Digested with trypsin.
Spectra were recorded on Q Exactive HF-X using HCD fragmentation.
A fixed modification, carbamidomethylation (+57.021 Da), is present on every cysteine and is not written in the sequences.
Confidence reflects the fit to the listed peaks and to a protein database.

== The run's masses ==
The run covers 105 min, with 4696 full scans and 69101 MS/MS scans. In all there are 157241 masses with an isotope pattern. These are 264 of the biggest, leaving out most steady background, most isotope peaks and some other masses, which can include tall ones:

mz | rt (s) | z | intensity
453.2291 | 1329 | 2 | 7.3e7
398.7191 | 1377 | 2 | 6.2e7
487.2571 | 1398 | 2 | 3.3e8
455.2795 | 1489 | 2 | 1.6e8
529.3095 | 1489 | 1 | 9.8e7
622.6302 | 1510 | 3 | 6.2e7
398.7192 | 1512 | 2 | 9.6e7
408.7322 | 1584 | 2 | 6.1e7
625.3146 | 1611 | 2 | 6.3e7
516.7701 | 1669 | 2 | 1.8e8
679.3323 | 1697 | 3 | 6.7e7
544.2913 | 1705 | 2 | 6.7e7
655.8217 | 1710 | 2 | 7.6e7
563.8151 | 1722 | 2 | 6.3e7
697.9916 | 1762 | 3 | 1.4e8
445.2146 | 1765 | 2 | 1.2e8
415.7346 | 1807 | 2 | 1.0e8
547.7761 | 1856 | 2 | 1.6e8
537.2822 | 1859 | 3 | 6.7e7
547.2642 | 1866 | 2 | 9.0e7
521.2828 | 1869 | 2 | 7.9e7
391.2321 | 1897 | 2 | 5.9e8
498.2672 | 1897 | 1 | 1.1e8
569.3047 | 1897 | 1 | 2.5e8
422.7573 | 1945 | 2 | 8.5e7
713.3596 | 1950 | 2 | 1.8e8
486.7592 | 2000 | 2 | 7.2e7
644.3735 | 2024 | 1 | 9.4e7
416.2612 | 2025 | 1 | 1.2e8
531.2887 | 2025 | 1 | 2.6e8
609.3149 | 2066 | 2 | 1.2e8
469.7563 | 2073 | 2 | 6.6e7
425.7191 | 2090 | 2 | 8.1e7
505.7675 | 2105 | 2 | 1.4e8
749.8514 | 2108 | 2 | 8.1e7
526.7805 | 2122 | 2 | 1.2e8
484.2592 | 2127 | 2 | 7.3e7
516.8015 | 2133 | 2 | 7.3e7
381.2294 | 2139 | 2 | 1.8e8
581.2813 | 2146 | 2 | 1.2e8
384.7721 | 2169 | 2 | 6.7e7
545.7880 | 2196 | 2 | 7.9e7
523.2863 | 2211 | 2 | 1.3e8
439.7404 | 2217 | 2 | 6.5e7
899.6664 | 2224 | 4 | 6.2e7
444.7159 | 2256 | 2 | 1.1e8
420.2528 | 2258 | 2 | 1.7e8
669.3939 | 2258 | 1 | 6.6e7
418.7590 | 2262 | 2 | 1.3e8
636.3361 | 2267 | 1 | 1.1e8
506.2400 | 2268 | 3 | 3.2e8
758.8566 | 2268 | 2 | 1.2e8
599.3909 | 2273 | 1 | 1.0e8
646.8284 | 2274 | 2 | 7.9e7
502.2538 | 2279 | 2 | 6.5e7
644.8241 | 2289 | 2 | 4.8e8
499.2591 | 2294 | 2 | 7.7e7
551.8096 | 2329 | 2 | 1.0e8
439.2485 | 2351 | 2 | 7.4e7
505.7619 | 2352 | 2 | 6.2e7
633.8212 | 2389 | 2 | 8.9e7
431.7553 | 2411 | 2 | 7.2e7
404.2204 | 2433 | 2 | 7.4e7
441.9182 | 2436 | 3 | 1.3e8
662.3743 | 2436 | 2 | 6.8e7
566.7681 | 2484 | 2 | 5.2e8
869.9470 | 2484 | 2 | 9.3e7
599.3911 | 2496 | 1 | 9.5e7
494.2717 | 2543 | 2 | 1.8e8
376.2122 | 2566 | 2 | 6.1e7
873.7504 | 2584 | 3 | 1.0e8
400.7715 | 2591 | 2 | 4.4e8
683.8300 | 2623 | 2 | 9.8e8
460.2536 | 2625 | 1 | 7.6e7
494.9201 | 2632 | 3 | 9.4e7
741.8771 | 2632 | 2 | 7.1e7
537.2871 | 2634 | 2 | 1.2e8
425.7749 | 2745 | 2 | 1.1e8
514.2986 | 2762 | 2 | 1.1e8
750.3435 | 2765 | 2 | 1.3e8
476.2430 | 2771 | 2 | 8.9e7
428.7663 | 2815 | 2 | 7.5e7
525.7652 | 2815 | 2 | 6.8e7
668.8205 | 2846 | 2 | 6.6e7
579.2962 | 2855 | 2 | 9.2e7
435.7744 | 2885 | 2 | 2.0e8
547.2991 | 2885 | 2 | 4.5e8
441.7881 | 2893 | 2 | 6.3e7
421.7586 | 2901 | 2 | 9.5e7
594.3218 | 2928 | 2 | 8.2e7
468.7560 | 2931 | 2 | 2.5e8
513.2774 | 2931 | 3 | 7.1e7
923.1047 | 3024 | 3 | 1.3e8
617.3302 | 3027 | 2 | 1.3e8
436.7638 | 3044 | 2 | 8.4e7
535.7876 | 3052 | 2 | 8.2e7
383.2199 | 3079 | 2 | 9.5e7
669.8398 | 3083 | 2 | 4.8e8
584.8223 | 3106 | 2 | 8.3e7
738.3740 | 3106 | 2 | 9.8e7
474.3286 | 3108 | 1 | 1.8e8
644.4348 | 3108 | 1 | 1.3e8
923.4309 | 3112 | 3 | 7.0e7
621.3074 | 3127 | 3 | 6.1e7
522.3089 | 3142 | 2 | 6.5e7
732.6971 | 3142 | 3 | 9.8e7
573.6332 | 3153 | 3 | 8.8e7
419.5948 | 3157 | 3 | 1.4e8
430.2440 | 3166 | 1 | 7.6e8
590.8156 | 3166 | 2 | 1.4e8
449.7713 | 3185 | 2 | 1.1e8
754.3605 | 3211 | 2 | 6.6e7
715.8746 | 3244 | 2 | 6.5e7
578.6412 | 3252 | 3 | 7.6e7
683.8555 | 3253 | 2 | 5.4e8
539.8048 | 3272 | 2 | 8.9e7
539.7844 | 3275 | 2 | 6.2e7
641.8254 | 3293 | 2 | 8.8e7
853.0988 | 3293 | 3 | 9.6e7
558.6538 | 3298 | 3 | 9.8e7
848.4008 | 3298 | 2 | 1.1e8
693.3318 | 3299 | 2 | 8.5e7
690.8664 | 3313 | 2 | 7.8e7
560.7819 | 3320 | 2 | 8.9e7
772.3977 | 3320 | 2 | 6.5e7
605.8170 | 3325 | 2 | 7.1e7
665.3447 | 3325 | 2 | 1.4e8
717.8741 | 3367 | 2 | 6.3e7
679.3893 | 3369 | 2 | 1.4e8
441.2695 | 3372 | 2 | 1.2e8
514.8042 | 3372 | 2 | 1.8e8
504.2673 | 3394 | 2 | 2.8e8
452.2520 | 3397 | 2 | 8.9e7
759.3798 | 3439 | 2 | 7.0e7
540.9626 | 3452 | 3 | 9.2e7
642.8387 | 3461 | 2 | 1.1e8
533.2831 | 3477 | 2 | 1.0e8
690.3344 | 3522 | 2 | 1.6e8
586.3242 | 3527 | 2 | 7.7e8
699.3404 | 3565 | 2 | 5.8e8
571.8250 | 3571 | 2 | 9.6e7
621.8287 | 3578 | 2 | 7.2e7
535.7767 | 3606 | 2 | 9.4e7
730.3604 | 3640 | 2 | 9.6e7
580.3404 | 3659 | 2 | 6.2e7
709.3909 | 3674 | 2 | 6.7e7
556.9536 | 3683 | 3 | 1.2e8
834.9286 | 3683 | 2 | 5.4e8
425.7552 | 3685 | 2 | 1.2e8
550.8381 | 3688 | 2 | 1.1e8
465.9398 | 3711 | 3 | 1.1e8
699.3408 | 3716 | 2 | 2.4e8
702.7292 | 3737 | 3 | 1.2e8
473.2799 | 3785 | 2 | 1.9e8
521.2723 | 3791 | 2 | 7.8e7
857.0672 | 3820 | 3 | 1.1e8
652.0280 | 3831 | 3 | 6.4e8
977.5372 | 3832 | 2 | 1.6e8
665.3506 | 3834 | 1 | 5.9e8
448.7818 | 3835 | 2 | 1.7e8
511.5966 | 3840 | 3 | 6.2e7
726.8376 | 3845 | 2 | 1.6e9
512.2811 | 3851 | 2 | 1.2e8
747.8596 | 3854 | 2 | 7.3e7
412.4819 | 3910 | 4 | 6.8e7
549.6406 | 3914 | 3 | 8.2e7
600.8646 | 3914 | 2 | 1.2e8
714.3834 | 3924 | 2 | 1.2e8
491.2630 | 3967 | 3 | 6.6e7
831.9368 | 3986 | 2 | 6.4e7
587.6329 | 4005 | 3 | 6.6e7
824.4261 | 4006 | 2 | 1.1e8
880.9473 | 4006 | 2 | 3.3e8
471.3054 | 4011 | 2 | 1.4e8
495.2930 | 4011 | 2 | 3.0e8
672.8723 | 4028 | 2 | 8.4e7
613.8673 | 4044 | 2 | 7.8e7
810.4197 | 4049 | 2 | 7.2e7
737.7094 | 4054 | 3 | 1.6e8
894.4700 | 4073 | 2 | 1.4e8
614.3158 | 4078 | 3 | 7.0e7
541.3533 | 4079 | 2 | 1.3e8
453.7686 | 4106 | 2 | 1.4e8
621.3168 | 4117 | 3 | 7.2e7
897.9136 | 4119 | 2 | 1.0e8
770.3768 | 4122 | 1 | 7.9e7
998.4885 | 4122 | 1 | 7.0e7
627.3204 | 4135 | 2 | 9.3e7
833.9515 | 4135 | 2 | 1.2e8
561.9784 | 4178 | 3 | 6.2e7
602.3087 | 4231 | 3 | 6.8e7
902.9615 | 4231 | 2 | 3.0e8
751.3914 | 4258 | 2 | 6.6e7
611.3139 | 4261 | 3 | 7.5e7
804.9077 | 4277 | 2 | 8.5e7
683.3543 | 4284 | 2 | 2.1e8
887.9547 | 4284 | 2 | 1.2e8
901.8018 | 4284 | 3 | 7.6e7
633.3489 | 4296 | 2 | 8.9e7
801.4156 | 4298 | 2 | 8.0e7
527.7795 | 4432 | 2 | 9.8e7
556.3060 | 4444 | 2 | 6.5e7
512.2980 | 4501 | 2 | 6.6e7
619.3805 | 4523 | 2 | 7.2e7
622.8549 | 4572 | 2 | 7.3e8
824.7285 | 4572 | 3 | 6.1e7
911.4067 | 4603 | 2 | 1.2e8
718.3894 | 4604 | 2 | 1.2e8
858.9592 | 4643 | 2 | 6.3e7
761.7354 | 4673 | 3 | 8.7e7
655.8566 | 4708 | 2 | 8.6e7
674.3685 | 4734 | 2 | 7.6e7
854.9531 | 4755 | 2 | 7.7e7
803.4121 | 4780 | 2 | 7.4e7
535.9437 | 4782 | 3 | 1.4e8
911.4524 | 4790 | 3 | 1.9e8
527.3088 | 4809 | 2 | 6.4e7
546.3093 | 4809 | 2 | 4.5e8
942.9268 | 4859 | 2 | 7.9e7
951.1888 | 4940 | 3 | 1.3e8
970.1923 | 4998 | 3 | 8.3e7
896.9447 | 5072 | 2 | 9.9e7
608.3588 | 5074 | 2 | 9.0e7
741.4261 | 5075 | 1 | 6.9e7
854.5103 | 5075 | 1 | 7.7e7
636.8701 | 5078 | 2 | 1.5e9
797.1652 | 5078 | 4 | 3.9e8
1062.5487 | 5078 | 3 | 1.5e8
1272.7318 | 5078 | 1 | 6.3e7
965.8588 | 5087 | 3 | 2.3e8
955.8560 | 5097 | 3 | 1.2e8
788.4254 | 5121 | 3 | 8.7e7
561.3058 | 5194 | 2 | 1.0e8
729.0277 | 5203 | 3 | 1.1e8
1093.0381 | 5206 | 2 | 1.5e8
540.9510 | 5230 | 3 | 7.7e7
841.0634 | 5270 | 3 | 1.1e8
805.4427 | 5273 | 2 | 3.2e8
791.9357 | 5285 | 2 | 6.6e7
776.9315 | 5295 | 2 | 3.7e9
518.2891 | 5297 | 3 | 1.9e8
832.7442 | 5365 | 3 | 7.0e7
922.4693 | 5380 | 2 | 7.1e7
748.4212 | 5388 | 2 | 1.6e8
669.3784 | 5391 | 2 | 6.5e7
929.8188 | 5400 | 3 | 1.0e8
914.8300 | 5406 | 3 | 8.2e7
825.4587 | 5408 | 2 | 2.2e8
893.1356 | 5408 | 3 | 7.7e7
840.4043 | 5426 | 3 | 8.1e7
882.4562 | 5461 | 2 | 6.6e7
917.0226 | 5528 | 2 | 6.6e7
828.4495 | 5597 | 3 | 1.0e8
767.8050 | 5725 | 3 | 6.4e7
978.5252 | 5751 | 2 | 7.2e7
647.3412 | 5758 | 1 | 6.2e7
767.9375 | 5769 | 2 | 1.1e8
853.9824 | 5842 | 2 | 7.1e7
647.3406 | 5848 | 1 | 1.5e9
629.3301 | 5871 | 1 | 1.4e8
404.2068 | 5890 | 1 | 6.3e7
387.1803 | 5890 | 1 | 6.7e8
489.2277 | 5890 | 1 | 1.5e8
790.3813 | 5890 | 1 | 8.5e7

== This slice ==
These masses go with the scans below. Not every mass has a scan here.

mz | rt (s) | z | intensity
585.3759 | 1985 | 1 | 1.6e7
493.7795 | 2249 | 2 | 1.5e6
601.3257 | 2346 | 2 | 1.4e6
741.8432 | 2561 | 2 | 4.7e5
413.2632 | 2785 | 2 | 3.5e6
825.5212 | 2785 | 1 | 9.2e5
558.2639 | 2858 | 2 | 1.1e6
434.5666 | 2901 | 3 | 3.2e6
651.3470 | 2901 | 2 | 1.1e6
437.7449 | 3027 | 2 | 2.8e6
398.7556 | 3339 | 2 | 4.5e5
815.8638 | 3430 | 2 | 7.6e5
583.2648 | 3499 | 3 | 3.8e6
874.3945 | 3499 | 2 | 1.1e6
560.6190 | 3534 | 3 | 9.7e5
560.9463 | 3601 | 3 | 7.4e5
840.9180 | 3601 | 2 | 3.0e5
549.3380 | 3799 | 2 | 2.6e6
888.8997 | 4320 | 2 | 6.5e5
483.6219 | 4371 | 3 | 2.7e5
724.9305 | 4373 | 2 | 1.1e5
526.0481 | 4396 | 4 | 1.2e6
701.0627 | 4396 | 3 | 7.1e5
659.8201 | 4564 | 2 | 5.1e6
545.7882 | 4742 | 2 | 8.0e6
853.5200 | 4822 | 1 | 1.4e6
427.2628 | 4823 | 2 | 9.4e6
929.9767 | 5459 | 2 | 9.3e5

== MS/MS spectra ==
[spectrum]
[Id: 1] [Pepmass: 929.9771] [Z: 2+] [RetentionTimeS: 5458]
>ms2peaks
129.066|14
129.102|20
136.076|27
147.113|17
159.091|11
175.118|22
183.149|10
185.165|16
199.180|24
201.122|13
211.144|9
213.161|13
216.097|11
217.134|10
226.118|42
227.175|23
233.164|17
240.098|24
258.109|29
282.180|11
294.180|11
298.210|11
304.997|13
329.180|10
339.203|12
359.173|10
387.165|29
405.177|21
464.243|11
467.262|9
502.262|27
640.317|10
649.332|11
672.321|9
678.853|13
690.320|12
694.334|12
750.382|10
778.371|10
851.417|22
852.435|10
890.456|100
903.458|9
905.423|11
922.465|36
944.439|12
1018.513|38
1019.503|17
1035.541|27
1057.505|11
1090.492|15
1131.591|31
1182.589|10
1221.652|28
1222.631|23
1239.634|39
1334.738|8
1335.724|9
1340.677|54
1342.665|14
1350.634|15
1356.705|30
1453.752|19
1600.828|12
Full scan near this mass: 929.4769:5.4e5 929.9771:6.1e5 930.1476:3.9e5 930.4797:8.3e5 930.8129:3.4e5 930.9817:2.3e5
Potential peptides:
1) EQFITGFLATTFPTER selected as M+1 - 0.99
Interpreted peaks:
- y1, 175.118
- b2-H2O, 240.098
- b2, 258.109
- b3-H2O, 387.165
- b3, 405.177
- y4, 502.262
- y5, 649.332
- y6, 750.382
- y7, 851.417
- y8-NH3, 905.423
- y8, 922.465
- y9-NH3, 1018.513
- y9, 1035.541
- y11-NH3, 1222.631
- y11, 1239.634
- y12, 1340.677
- b12, 1356.705
- b13, 1453.752
- y14, 1600.828

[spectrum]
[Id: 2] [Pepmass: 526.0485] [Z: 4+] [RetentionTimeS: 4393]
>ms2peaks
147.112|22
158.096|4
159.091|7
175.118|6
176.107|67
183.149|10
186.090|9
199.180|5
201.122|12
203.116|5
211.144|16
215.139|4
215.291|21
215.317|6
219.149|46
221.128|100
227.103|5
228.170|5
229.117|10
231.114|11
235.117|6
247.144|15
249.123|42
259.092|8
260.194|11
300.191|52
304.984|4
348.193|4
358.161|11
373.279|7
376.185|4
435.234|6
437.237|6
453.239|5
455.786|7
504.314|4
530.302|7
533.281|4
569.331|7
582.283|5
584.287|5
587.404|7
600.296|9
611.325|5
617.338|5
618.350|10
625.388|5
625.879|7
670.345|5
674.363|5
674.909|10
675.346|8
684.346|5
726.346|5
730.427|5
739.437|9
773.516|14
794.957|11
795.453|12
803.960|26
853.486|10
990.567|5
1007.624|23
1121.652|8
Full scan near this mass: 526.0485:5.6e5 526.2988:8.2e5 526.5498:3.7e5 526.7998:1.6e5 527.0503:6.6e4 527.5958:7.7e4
Potential peptides:
1) FTFVEEVKNPHSVTILIK - 0.99
Interpreted peaks:
- y1, 147.112
- internal VT, 201.122
- internal TI, 215.139
- internal FV-CO, 219.149
- a2, 221.128
- internal VK, 228.170
- internal VE, 229.117
- b2-H2O, 231.114
- internal PH, 235.117
- internal FV, 247.144
- b2, 249.123
- internal EE, 259.092
- y2, 260.194
- internal TFV, 348.193
- internal VEE, 358.161
- y3, 373.279
- internal FVE, 376.185
- y8²⁺, 455.786
- y9²⁺, 504.314
- y15³⁺, 569.331
- y5, 587.404
- y16³⁺, 618.350
- y11²⁺, 625.388
- y12²⁺, 674.909
- y13-H2O²⁺, 730.427
- y13²⁺, 739.437
- y7, 773.516
- y14-H2O²⁺, 794.957
- y14-NH3²⁺, 795.453
- y14²⁺, 803.960
- y15²⁺, 853.486
- y9, 1007.624
- y10, 1121.652

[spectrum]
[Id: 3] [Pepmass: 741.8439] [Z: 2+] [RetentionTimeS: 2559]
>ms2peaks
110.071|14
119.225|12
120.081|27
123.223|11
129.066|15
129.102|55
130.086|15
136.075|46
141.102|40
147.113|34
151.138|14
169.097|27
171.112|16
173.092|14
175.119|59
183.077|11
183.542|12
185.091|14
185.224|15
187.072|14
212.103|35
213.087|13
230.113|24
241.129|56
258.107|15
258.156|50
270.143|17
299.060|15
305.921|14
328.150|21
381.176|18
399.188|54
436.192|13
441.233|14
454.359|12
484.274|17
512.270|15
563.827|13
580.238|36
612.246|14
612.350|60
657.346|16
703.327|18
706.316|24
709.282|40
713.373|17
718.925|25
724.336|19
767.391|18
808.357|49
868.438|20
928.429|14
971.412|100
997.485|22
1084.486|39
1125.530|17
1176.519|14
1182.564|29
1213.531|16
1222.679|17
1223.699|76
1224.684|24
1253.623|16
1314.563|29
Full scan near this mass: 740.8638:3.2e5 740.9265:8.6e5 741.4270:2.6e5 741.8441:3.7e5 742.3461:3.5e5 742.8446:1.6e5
Potential peptides:
1) APTEIYVEGSCEK - 0.99
Interpreted peaks:
- y1-H2O, 129.102
- y1-NH3, 130.086
- Imm-Y, 136.075
- a2, 141.102
- y1, 147.113
- b2, 169.097
- b3, 270.143
- internal PTE, 328.150
- b4-H2O, 381.176
- b4, 399.188
- y3, 436.192
- internal PTEI, 441.233
- a5, 484.274
- b5, 512.270
- y5, 580.238
- y12²⁺, 706.316
- y6, 709.282
- y7, 808.357
- y8, 971.412
- y9, 1084.486
- y10, 1213.531
- y11, 1314.563

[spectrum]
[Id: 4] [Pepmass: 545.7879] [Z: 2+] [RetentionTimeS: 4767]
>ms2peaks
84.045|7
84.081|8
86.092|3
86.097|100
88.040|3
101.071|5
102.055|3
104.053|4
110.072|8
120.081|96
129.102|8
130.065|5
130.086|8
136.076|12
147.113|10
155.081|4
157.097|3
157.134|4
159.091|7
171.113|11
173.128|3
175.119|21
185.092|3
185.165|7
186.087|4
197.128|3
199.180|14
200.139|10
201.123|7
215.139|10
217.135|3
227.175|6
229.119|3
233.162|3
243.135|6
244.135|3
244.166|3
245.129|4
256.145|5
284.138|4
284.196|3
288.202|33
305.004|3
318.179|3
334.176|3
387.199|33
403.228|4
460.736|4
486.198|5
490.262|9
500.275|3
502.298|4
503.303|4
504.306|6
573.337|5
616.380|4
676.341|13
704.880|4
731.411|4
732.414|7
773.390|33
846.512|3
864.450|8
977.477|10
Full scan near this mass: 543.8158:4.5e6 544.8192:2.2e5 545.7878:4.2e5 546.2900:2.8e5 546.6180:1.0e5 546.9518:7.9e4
Potential peptides:
1) IGFPWSDIR - 0.99
Interpreted peaks:
- Imm-L/I, 86.097
- Imm-D, 88.040
- Imm-F, 120.081
- Imm-W, 159.091
- b2, 171.113
- y1, 175.119
- internal DI-CO, 201.123
- internal DI, 229.119
- internal FP, 245.129
- internal PW-CO, 256.145
- internal PW, 284.138
- y2, 288.202
- b3, 318.179
- y6²⁺, 387.199
- y3, 403.228
- y7²⁺, 460.736
- internal PWSD, 486.198
- y4, 490.262
- y5, 676.341
- y6, 773.390
- y8, 977.477

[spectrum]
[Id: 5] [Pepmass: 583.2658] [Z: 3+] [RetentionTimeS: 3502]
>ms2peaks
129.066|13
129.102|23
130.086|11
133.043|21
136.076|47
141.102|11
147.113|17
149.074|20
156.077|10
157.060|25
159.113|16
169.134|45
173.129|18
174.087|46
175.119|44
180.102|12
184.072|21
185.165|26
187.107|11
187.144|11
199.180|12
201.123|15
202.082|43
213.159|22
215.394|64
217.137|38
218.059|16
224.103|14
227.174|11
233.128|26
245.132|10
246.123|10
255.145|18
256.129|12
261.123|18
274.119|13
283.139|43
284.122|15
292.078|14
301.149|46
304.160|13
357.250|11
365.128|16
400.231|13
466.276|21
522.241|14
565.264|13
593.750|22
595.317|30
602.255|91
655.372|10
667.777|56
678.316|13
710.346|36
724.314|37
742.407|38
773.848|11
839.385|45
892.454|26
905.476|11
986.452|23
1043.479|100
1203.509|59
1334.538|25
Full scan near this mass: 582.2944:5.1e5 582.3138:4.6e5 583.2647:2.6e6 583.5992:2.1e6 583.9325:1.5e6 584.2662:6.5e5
Potential peptides:
1) NSVLMCGFEDEYKR - 0.99
Interpreted peaks:
- Imm-C(cam), 133.043
- Imm-Y, 136.076
- internal SV-CO, 159.113
- a2, 174.087
- y1, 175.119
- b2-H2O, 184.072
- internal VL-CO, 185.165
- internal SV, 187.107
- b2, 202.082
- internal VL, 213.159
- internal LM-CO, 217.137
- internal CG, 218.059
- internal LM, 245.132
- b3-H2O, 283.139
- b3-NH3, 284.122
- internal MC, 292.078
- b3, 301.149
- internal CGF, 365.128
- y3, 466.276
- y8²⁺, 522.241
- y9-NH3²⁺, 593.750
- y4, 595.317
- y9²⁺, 602.255
- y10²⁺, 667.777
- y5, 710.346
- y11²⁺, 724.314
- y12²⁺, 773.848
- y6, 839.385
- y7, 986.452
- y8, 1043.479
- y9, 1203.509
- y10, 1334.538

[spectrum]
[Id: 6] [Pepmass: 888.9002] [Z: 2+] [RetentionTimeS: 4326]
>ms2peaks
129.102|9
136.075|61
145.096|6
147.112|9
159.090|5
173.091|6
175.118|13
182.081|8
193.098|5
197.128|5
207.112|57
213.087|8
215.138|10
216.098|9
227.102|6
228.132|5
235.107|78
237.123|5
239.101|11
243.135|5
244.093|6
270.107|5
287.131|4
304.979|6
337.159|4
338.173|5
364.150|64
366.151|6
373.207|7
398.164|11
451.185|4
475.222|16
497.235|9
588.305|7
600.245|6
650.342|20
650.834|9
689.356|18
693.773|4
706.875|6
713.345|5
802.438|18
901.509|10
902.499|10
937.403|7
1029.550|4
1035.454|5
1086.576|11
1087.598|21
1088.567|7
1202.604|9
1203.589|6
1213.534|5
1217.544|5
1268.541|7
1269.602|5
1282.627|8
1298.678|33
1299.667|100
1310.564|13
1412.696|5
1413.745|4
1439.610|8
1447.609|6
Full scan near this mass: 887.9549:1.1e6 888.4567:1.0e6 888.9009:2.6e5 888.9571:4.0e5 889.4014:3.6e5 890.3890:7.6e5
Potential peptides:
1) ATYDFELGHYAGNVGY - 0.65
Interpreted peaks:
- Imm-Y, 136.075
- a2, 145.096
- b2, 173.091
- y1, 182.081
- y2, 239.101
- y3, 338.173
- b4, 451.185
- y9, 937.403
- b11, 1268.541
- b13, 1439.610

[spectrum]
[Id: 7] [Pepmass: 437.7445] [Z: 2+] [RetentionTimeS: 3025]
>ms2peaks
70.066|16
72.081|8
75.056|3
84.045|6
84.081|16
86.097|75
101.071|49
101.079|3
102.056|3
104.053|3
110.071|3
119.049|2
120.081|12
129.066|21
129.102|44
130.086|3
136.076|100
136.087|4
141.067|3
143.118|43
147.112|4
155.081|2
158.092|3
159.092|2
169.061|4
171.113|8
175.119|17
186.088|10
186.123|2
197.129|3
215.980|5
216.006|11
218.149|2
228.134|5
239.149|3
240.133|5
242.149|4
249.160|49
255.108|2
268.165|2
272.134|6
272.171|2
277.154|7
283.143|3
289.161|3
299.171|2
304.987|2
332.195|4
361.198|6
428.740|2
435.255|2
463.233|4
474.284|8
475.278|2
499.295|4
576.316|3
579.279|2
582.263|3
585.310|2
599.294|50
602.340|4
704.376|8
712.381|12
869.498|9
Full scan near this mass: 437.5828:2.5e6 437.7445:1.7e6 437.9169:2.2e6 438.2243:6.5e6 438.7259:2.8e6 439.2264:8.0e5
Potential peptides:
1) GLGALMNAK - 0.95
Interpreted peaks:
- Imm-K-NH3, 84.081
- Imm-L/I, 86.097
- Imm-M, 104.053
- y1-H2O, 129.102
- y1-NH3, 130.086
- a2, 143.118
- y1, 147.112
- b2, 171.113
- y2, 218.149
- b3, 228.134
- internal LGA, 242.149
- b4, 299.171
- y3, 332.195
- precursor-H2O²⁺, 428.740
- y4, 463.233
- y5, 576.316
- y7, 704.376

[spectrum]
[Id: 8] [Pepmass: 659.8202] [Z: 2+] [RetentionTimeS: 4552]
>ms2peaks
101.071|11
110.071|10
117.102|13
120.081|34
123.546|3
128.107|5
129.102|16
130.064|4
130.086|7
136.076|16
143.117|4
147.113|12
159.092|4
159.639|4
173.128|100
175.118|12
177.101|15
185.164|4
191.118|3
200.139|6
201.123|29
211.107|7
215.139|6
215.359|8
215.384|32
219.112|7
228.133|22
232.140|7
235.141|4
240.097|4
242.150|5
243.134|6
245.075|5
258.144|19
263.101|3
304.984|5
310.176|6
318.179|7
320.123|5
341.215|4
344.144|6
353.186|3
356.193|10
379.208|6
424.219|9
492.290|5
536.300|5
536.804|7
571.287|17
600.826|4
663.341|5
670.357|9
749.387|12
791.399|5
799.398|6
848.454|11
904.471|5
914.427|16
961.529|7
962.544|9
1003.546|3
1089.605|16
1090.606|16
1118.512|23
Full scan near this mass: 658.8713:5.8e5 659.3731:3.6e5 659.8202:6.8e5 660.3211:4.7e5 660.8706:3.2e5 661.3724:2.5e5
Potential peptides:
1) SLGFDEVFNYK - 0.99
Interpreted peaks:
- Imm-F, 120.081
- y1-H2O, 129.102
- y1-NH3, 130.086
- Imm-Y, 136.076
- y1, 147.113
- a2, 173.128
- b2, 201.123
- internal DE, 245.075
- b3, 258.144
- internal FD, 263.101
- y2, 310.176
- internal LGF, 318.179
- internal GFD, 320.123
- internal DEV, 344.144
- y3, 424.219
- y4, 571.287
- y5, 670.357
- y6, 799.398
- y7, 914.427
- y9, 1118.512

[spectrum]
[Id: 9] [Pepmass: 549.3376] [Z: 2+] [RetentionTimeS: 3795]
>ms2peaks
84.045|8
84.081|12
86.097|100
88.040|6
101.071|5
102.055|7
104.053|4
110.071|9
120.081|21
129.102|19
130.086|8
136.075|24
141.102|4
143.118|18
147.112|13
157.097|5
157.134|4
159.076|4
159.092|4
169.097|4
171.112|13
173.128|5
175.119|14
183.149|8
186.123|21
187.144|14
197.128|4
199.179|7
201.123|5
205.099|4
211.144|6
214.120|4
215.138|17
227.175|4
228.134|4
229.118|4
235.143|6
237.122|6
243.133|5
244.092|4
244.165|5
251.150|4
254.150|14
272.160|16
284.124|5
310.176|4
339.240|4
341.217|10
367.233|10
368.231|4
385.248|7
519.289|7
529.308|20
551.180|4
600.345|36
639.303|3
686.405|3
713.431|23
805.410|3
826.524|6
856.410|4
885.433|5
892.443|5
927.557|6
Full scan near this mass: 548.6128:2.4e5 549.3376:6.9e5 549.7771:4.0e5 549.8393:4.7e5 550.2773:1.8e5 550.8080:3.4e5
Potential peptides:
1) AVTLIAGSPLR - 0.99
Interpreted peaks:
- Imm-L/I, 86.097
- a2, 143.118
- b2, 171.112
- internal VT-CO, 173.128
- y1, 175.119
- internal PL-CO, 183.149
- internal TL-CO, 187.144
- internal TL-H2O, 197.128
- internal LI-CO, 199.179
- internal VT, 201.123
- internal PL, 211.144
- internal TL, 215.138
- internal LI, 227.175
- a3, 244.165
- b3-H2O, 254.150
- b3, 272.160
- b4-H2O, 367.233
- y3-NH3, 368.231
- b4, 385.248
- y5, 529.308
- y6, 600.345
- y8, 826.524
- y9, 927.557

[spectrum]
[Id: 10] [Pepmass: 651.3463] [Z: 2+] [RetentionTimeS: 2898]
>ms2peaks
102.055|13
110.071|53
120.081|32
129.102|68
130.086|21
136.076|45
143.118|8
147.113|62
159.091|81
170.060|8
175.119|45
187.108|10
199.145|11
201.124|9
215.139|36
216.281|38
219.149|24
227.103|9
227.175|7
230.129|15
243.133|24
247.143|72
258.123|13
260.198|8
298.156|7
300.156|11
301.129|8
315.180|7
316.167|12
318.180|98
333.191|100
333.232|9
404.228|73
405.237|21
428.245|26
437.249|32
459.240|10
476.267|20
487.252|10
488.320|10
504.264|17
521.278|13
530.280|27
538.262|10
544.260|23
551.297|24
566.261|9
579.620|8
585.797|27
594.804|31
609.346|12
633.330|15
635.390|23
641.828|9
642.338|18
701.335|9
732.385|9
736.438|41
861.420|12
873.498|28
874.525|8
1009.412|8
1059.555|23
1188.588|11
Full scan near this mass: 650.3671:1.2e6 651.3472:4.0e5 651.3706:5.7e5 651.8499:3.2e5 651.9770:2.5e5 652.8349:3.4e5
Potential peptides:
1) IEGEHTFTVIR - 0.99
Interpreted peaks:
- Imm-E, 102.055
- Imm-H, 110.071
- Imm-F, 120.081
- y1, 175.119
- a2, 215.139
- b2, 243.133
- b3, 300.156
- y7-H2O²⁺, 428.245
- y7²⁺, 437.249
- y4, 488.320
- y9-H2O²⁺, 521.278
- y9²⁺, 530.280
- a5, 538.262
- b5, 566.261
- y10-H2O²⁺, 585.797
- y10²⁺, 594.804
- y5, 635.390
- precursor-H2O²⁺, 642.338
- y6, 736.438
- y7, 873.498
- y9, 1059.555
- y10, 1188.588

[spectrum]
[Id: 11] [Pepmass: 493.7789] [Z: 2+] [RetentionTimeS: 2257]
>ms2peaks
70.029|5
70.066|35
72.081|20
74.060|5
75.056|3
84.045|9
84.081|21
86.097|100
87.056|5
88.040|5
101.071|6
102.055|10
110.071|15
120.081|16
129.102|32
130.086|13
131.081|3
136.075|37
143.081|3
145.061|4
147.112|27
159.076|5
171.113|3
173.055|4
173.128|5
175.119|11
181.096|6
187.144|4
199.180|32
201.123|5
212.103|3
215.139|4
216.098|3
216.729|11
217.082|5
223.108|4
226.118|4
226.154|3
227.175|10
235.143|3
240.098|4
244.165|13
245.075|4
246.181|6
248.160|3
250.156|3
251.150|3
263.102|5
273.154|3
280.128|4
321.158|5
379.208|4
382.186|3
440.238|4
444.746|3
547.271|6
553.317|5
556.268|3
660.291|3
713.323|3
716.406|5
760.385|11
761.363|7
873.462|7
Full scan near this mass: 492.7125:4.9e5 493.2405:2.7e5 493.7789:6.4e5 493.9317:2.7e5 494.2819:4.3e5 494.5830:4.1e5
Potential peptides:
1) ILEQENLK - 0.85
Interpreted peaks:
- Imm-E-H2O, 84.045
- Imm-K-NH3, 84.081
- Imm-L/I, 86.097
- Imm-N, 87.056
- Imm-Q, 101.071
- Imm-E, 102.055
- y1-H2O, 129.102
- y1-NH3, 130.086
- y1, 147.112
- a2, 199.180
- b2, 227.175
- y6, 760.385
- y7, 873.462

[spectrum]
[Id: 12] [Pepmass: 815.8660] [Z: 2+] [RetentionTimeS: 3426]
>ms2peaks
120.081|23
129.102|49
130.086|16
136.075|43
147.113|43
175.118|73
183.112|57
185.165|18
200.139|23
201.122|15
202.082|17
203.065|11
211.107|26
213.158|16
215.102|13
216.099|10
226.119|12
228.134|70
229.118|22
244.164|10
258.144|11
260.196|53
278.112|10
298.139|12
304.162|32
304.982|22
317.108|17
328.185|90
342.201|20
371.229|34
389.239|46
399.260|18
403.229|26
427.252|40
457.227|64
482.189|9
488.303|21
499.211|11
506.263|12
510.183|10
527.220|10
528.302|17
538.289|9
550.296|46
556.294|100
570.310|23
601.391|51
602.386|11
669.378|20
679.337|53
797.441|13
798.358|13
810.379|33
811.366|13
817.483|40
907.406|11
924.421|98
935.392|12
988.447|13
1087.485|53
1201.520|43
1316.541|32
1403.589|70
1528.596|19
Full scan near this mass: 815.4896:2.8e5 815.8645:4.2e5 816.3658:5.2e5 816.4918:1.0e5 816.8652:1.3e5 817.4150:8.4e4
Potential peptides:
1) LNSDNYNMEFVER - 0.99
Interpreted peaks:
- Imm-F, 120.081
- Imm-Y, 136.075
- y1, 175.118
- a2, 200.139
- internal VE-CO, 201.122
- internal NS, 202.082
- internal SD, 203.065
- b2-NH3, 211.107
- b2, 228.134
- internal VE, 229.118
- internal NY, 278.112
- b3-NH3, 298.139
- y2, 304.162
- internal NSD, 317.108
- y3, 403.229
- y4, 550.296
- y5, 679.337
- y6, 810.379
- y7, 924.421
- y8, 1087.485
- y9, 1201.520
- y10, 1316.541
- y11, 1403.589

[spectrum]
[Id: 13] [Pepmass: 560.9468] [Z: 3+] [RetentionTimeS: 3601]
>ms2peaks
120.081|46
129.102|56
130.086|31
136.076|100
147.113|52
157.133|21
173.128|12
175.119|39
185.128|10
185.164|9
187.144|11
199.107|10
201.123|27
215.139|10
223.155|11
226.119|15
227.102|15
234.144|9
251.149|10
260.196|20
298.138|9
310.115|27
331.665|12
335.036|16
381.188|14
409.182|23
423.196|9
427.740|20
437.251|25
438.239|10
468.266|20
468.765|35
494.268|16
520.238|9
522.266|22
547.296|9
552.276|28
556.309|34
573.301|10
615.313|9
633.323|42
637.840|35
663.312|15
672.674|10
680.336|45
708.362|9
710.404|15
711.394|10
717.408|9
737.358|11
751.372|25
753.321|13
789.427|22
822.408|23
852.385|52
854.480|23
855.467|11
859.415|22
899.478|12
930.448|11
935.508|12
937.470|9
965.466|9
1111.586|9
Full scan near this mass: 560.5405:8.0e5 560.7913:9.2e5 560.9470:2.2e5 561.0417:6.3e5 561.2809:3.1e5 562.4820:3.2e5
Potential peptides:
1) KFEDLPEAAQN[+0.9840]YVR - 0.98
Interpreted peaks:
- Imm-F, 120.081
- Imm-Y, 136.076
- y1, 175.119
- internal PEA, 298.138
- y3, 437.251
- b4, 520.238
- y4, 552.276
- b5-H2O, 615.313
- b5, 633.323
- y5-NH3, 663.312
- y5, 680.336
- y6, 751.372
- y7, 822.408
- b7, 859.415
- b8, 930.448

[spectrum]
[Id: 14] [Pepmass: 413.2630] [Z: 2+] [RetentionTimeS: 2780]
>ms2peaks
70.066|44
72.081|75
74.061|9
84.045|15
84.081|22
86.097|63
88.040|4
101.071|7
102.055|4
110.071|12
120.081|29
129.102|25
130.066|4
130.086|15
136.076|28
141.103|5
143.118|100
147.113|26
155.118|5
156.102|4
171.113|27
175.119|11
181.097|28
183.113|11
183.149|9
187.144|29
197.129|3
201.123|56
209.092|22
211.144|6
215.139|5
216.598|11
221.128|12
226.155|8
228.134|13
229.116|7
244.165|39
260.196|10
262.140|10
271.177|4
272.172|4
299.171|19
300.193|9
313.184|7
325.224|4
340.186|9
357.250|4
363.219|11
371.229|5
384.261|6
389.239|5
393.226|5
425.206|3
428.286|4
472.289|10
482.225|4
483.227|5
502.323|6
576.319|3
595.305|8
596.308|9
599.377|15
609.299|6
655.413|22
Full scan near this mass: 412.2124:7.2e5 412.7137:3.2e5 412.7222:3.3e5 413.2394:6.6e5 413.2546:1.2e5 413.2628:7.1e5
Potential peptides:
1) AVGAVALPK - 0.99
Interpreted peaks:
- Imm-P, 70.066
- Imm-V, 72.081
- Imm-K-NH3, 84.081
- Imm-L/I, 86.097
- y1-H2O, 129.102
- y1-NH3, 130.086
- a2, 143.118
- y1, 147.113
- b2, 171.113
- internal LP-CO, 183.149
- internal LP, 211.144
- y2-H2O, 226.155
- b3, 228.134
- y2, 244.165
- a4, 271.177
- b4, 299.171
- y3, 357.250
- y4, 428.286
- y7, 655.413

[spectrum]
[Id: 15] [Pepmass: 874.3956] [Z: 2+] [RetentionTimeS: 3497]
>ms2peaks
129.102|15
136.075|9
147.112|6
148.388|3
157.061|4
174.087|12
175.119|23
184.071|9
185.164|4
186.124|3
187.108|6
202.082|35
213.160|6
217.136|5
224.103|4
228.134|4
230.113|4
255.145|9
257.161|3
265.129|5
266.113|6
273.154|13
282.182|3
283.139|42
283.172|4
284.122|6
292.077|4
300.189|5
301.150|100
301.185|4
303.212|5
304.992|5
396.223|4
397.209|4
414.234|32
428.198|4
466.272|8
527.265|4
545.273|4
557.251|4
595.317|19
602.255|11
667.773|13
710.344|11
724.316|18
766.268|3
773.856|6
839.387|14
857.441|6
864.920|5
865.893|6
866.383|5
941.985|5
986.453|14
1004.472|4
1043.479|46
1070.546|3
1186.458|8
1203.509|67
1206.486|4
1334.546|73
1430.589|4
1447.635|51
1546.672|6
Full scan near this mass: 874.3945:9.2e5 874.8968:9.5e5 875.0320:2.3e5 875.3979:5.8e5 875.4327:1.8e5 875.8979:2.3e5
The same neutral mass as scan 5, in a different charge state and at about the same time. Recurring here: that scan's y7, y8, y9, y9²⁺, y10, y10²⁺, y11²⁺ and y12²⁺.
Potential peptides:
1) NSVLMCGFEDEYKR - 0.99
Interpreted peaks:
- Imm-Y, 136.075
- a2, 174.087
- y1, 175.119
- b2-H2O, 184.071
- internal VL-CO, 185.164
- internal SV, 187.108
- b2, 202.082
- internal VL, 213.160
- a3, 273.154
- internal SVL-H2O, 282.182
- b3-H2O, 283.139
- b3-NH3, 284.122
- internal MC, 292.077
- internal SVL, 300.189
- b3, 301.150
- y2, 303.212
- b4-H2O, 396.223
- b4-NH3, 397.209
- b4, 414.234
- y3, 466.272
- b5-H2O, 527.265
- b5, 545.273
- y4, 595.317
- y9²⁺, 602.255
- y10²⁺, 667.773
- y5, 710.344
- y11²⁺, 724.316
- y12²⁺, 773.856
- y6, 839.387
- y7, 986.453
- y8, 1043.479
- y9, 1203.509
- y10, 1334.546
- y11-NH3, 1430.589
- y11, 1447.635

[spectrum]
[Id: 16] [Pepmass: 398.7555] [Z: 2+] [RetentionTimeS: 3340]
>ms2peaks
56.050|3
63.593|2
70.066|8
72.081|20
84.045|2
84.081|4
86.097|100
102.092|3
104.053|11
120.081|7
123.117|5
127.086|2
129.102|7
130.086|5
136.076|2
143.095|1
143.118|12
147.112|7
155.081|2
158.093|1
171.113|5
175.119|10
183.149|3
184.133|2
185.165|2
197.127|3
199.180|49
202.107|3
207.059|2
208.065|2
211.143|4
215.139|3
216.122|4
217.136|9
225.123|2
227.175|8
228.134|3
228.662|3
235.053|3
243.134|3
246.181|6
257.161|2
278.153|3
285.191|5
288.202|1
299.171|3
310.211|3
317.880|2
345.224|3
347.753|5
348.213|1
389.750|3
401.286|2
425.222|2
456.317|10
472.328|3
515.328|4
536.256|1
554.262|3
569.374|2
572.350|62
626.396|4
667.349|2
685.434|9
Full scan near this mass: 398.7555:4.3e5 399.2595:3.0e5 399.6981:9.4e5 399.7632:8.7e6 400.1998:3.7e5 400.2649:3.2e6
Potential peptides:
1) GLGPAILR - 0.98
Interpreted peaks:
- Imm-P, 70.066
- Imm-L/I, 86.097
- a2, 143.118
- y1-NH3, 158.093
- b2, 171.113
- y1, 175.119
- b3, 228.134
- y5²⁺, 285.191
- y2, 288.202
- precursor-H2O²⁺, 389.750
- y3, 401.286
- y4, 472.328
- y5, 569.374
- y6, 626.396

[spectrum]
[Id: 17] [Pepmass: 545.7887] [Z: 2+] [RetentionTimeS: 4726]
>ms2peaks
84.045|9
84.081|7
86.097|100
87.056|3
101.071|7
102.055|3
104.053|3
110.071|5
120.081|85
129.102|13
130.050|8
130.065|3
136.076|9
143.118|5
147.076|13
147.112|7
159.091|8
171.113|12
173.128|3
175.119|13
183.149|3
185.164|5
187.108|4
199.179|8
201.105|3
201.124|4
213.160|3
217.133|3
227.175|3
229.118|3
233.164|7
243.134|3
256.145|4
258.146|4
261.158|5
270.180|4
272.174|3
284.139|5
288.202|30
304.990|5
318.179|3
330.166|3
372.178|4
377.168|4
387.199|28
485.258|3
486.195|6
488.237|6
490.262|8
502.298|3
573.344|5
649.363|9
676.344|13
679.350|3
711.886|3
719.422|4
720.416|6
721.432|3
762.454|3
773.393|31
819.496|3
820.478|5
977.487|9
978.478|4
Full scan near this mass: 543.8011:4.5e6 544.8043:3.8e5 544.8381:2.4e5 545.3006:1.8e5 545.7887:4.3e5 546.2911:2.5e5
The same precursor as scan 4. The peaks in common include that scan's b3, y1, y2, y4, y5, y6, y6²⁺ and y8.
Potential peptides:
1) IGFPWSDIR - 0.99
Interpreted peaks:
- Imm-L/I, 86.097
- Imm-F, 120.081
- a2, 143.118
- Imm-W, 159.091
- b2, 171.113
- y1, 175.119
- internal DI-CO, 201.124
- internal DI, 229.118
- internal PW-CO, 256.145
- internal PW, 284.139
- y2, 288.202
- b3, 318.179
- y6²⁺, 387.199
- internal PWSD, 486.195
- y4, 490.262
- y5, 676.344
- y6, 773.393
- y8, 977.487

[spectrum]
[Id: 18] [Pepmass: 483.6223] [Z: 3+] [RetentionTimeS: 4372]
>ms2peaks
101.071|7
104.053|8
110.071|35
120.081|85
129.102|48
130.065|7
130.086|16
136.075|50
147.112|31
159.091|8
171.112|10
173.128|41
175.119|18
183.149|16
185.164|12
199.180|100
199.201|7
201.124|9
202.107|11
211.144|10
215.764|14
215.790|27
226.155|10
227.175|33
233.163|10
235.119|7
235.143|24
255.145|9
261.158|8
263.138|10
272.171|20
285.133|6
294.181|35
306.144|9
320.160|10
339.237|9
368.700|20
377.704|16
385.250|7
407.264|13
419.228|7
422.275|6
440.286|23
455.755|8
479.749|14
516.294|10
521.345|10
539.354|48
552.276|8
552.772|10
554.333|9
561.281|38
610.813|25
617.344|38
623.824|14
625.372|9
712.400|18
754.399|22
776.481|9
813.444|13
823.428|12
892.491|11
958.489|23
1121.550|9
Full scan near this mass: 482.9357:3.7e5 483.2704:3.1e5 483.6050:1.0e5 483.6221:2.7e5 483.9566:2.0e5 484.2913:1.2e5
Potential peptides:
1) KPITVPTSAFIFK - 0.99
Interpreted peaks:
- Imm-F, 120.081
- y1-H2O, 129.102
- y1-NH3, 130.086
- y1, 147.112
- b2, 226.155
- y2, 294.181
- internal SAF, 306.144
- b3, 339.237
- y3, 407.264
- internal SAFI, 419.228
- b4-H2O, 422.275
- b4, 440.286
- y8²⁺, 455.755
- b5-H2O, 521.345
- b5, 539.354
- y4, 554.333
- y5, 625.372
- y6, 712.400
- y7, 813.444
- y8-H2O, 892.491

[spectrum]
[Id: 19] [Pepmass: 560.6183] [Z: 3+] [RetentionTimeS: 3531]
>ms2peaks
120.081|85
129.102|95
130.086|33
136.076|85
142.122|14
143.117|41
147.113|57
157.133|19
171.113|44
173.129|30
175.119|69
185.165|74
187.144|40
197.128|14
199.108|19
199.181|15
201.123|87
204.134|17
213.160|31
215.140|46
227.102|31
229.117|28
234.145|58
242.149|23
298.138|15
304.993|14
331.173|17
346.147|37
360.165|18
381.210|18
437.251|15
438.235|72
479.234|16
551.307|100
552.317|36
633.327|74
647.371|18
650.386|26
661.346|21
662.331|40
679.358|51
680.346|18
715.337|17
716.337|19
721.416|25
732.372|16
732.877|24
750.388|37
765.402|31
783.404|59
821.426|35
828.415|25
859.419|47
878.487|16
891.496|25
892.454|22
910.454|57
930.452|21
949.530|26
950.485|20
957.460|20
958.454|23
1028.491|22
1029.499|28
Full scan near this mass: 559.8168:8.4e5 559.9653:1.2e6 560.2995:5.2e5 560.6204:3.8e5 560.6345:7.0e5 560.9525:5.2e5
Relative to scan 13, the neutral mass is about 0.99 Da lighter. The peaks in common include that scan's b5, b7, b8, y1 and y3. Moved by the same mass: scan 13's y5 to 679.358, y6 to 750.388, y7 to 821.426.
Potential peptides:
1) KFEDLPEAAQNYVR - 0.99
Interpreted peaks:
- Imm-F, 120.081
- Imm-Y, 136.076
- y1, 175.119
- internal PEA, 298.138
- y3, 437.251
- b5, 633.327
- y5-NH3, 662.331
- y5, 679.358
- y6, 750.388
- y7, 821.426
- b7, 859.419
- b8, 930.452
- y9-H2O, 1029.499

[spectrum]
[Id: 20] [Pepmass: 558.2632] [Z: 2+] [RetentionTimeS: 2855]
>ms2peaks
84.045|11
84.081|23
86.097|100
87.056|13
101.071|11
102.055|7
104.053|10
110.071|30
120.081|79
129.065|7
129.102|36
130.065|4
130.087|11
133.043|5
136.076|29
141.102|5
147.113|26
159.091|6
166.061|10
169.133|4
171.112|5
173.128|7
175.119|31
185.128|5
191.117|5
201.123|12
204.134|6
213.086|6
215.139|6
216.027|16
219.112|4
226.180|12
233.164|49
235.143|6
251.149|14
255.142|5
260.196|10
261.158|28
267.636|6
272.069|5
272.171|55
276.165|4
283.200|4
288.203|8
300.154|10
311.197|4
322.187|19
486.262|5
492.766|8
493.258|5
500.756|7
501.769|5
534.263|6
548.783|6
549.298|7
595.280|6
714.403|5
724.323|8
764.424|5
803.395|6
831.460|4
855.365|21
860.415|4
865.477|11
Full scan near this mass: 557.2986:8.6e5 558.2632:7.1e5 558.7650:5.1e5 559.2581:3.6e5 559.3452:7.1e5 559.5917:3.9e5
Potential peptides:
1) FLMEGNYNK - 0.99
Interpreted peaks:
- Imm-E-H2O, 84.045
- Imm-K-NH3, 84.081
- Imm-L/I, 86.097
- Imm-N, 87.056
- Imm-E, 102.055
- Imm-M, 104.053
- Imm-F, 120.081
- y1-H2O, 129.102
- y1-NH3, 130.087
- Imm-Y, 136.076
- y1, 147.113
- a2, 233.164
- b2, 261.158
- y5, 595.280
- y6, 724.323
- b7, 855.365

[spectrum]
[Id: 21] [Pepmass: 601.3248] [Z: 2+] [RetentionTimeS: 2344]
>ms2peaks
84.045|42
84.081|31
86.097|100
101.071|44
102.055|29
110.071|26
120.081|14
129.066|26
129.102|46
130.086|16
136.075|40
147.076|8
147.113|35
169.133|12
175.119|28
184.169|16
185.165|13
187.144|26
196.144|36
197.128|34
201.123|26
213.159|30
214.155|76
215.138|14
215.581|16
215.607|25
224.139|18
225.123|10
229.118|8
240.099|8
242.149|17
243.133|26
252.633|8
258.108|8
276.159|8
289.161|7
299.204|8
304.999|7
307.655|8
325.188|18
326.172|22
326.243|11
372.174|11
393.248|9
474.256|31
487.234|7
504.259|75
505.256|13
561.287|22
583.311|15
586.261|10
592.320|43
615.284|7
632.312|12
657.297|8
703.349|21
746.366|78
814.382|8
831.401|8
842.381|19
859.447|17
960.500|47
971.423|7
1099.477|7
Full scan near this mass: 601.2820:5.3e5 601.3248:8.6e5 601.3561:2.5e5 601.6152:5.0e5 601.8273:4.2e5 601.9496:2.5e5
Potential peptides:
1) QITIGQSPTEK - 0.99
Interpreted peaks:
- Imm-E-H2O, 84.045
- Imm-K-NH3, 84.081
- Imm-L/I, 86.097
- a1, 101.071
- Imm-E, 102.055
- y1-H2O, 129.102
- y1-NH3, 130.086
- y1, 147.113
- internal IT-CO, 187.144
- internal IT-H2O, 197.128
- a2, 214.155
- internal IT, 215.138
- b2-H2O, 224.139
- b2-NH3, 225.123
- b2, 242.149
- y2, 276.159
- b3-H2O, 325.188
- b3-NH3, 326.172
- y4, 474.256
- y5, 561.287
- precursor-H2O²⁺, 592.320
- y7, 746.366
- y8, 859.447
- y9, 960.500

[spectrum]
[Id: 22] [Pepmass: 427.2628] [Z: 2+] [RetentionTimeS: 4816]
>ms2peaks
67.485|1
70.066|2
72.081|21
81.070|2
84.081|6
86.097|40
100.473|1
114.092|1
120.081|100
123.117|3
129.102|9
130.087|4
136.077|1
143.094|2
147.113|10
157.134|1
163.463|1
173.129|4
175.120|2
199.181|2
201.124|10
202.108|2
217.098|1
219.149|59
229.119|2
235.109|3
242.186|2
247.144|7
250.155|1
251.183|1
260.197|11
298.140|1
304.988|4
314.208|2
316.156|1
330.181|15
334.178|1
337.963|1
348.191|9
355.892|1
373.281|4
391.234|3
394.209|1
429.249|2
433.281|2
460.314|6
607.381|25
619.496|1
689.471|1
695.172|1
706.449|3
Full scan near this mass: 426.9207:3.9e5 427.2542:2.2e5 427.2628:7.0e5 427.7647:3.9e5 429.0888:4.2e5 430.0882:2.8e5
Potential peptides:
1) FVFSLLK - 0.90
Interpreted peaks:
- Imm-V, 72.081
- Imm-K-NH3, 84.081
- Imm-L/I, 86.097
- Imm-F, 120.081
- y1-H2O, 129.102
- y1-NH3, 130.087
- y1, 147.113
- internal SL-CO, 173.129
- internal SL, 201.124
- internal FS-H2O, 217.098
- a2, 219.149
- internal FS, 235.109
- y2-H2O, 242.186
- b2, 247.144
- y2, 260.197
- internal SLL, 314.208
- internal FSL-H2O, 330.181
- internal VFS, 334.178
- internal FSL, 348.191
- y3, 373.281
- b3, 394.209
- y4, 460.314
- y5, 607.381
- y6, 706.449

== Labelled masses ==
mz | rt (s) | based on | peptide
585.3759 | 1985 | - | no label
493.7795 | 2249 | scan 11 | ILEQENLK
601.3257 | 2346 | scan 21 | QITIGQSPTEK
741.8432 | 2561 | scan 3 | APTEIYVEGSCEK
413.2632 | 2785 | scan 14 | AVGAVALPK
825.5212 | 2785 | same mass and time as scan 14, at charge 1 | AVGAVALPK
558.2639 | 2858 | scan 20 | FLMEGNYNK
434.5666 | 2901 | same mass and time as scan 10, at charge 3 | IEGEHTFTVIR
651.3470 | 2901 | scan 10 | IEGEHTFTVIR
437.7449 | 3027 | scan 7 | GLGALMNAK
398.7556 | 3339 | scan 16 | GLGPAILR
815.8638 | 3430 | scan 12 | LNSDNYNMEFVER
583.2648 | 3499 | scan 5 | NSVLMCGFEDEYKR
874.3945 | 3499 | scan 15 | NSVLMCGFEDEYKR
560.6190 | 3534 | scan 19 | KFEDLPEAAQNYVR
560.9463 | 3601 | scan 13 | KFEDLPEAAQN[+0.9840]YVR
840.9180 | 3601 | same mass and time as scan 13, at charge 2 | KFEDLPEAAQN[+0.9840]YVR
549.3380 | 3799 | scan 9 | AVTLIAGSPLR
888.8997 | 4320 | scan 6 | ATYDFELGHYAGNVGY (uncertain)
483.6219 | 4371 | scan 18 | KPITVPTSAFIFK
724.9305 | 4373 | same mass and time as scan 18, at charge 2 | KPITVPTSAFIFK
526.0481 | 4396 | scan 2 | FTFVEEVKNPHSVTILIK
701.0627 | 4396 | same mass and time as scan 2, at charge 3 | FTFVEEVKNPHSVTILIK
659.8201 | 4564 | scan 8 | SLGFDEVFNYK
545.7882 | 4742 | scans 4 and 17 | IGFPWSDIR
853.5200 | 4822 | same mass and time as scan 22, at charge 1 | FVFSLLK
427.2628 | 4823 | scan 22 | FVFSLLK
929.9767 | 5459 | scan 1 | EQFITGFLATTFPTER selected as M+1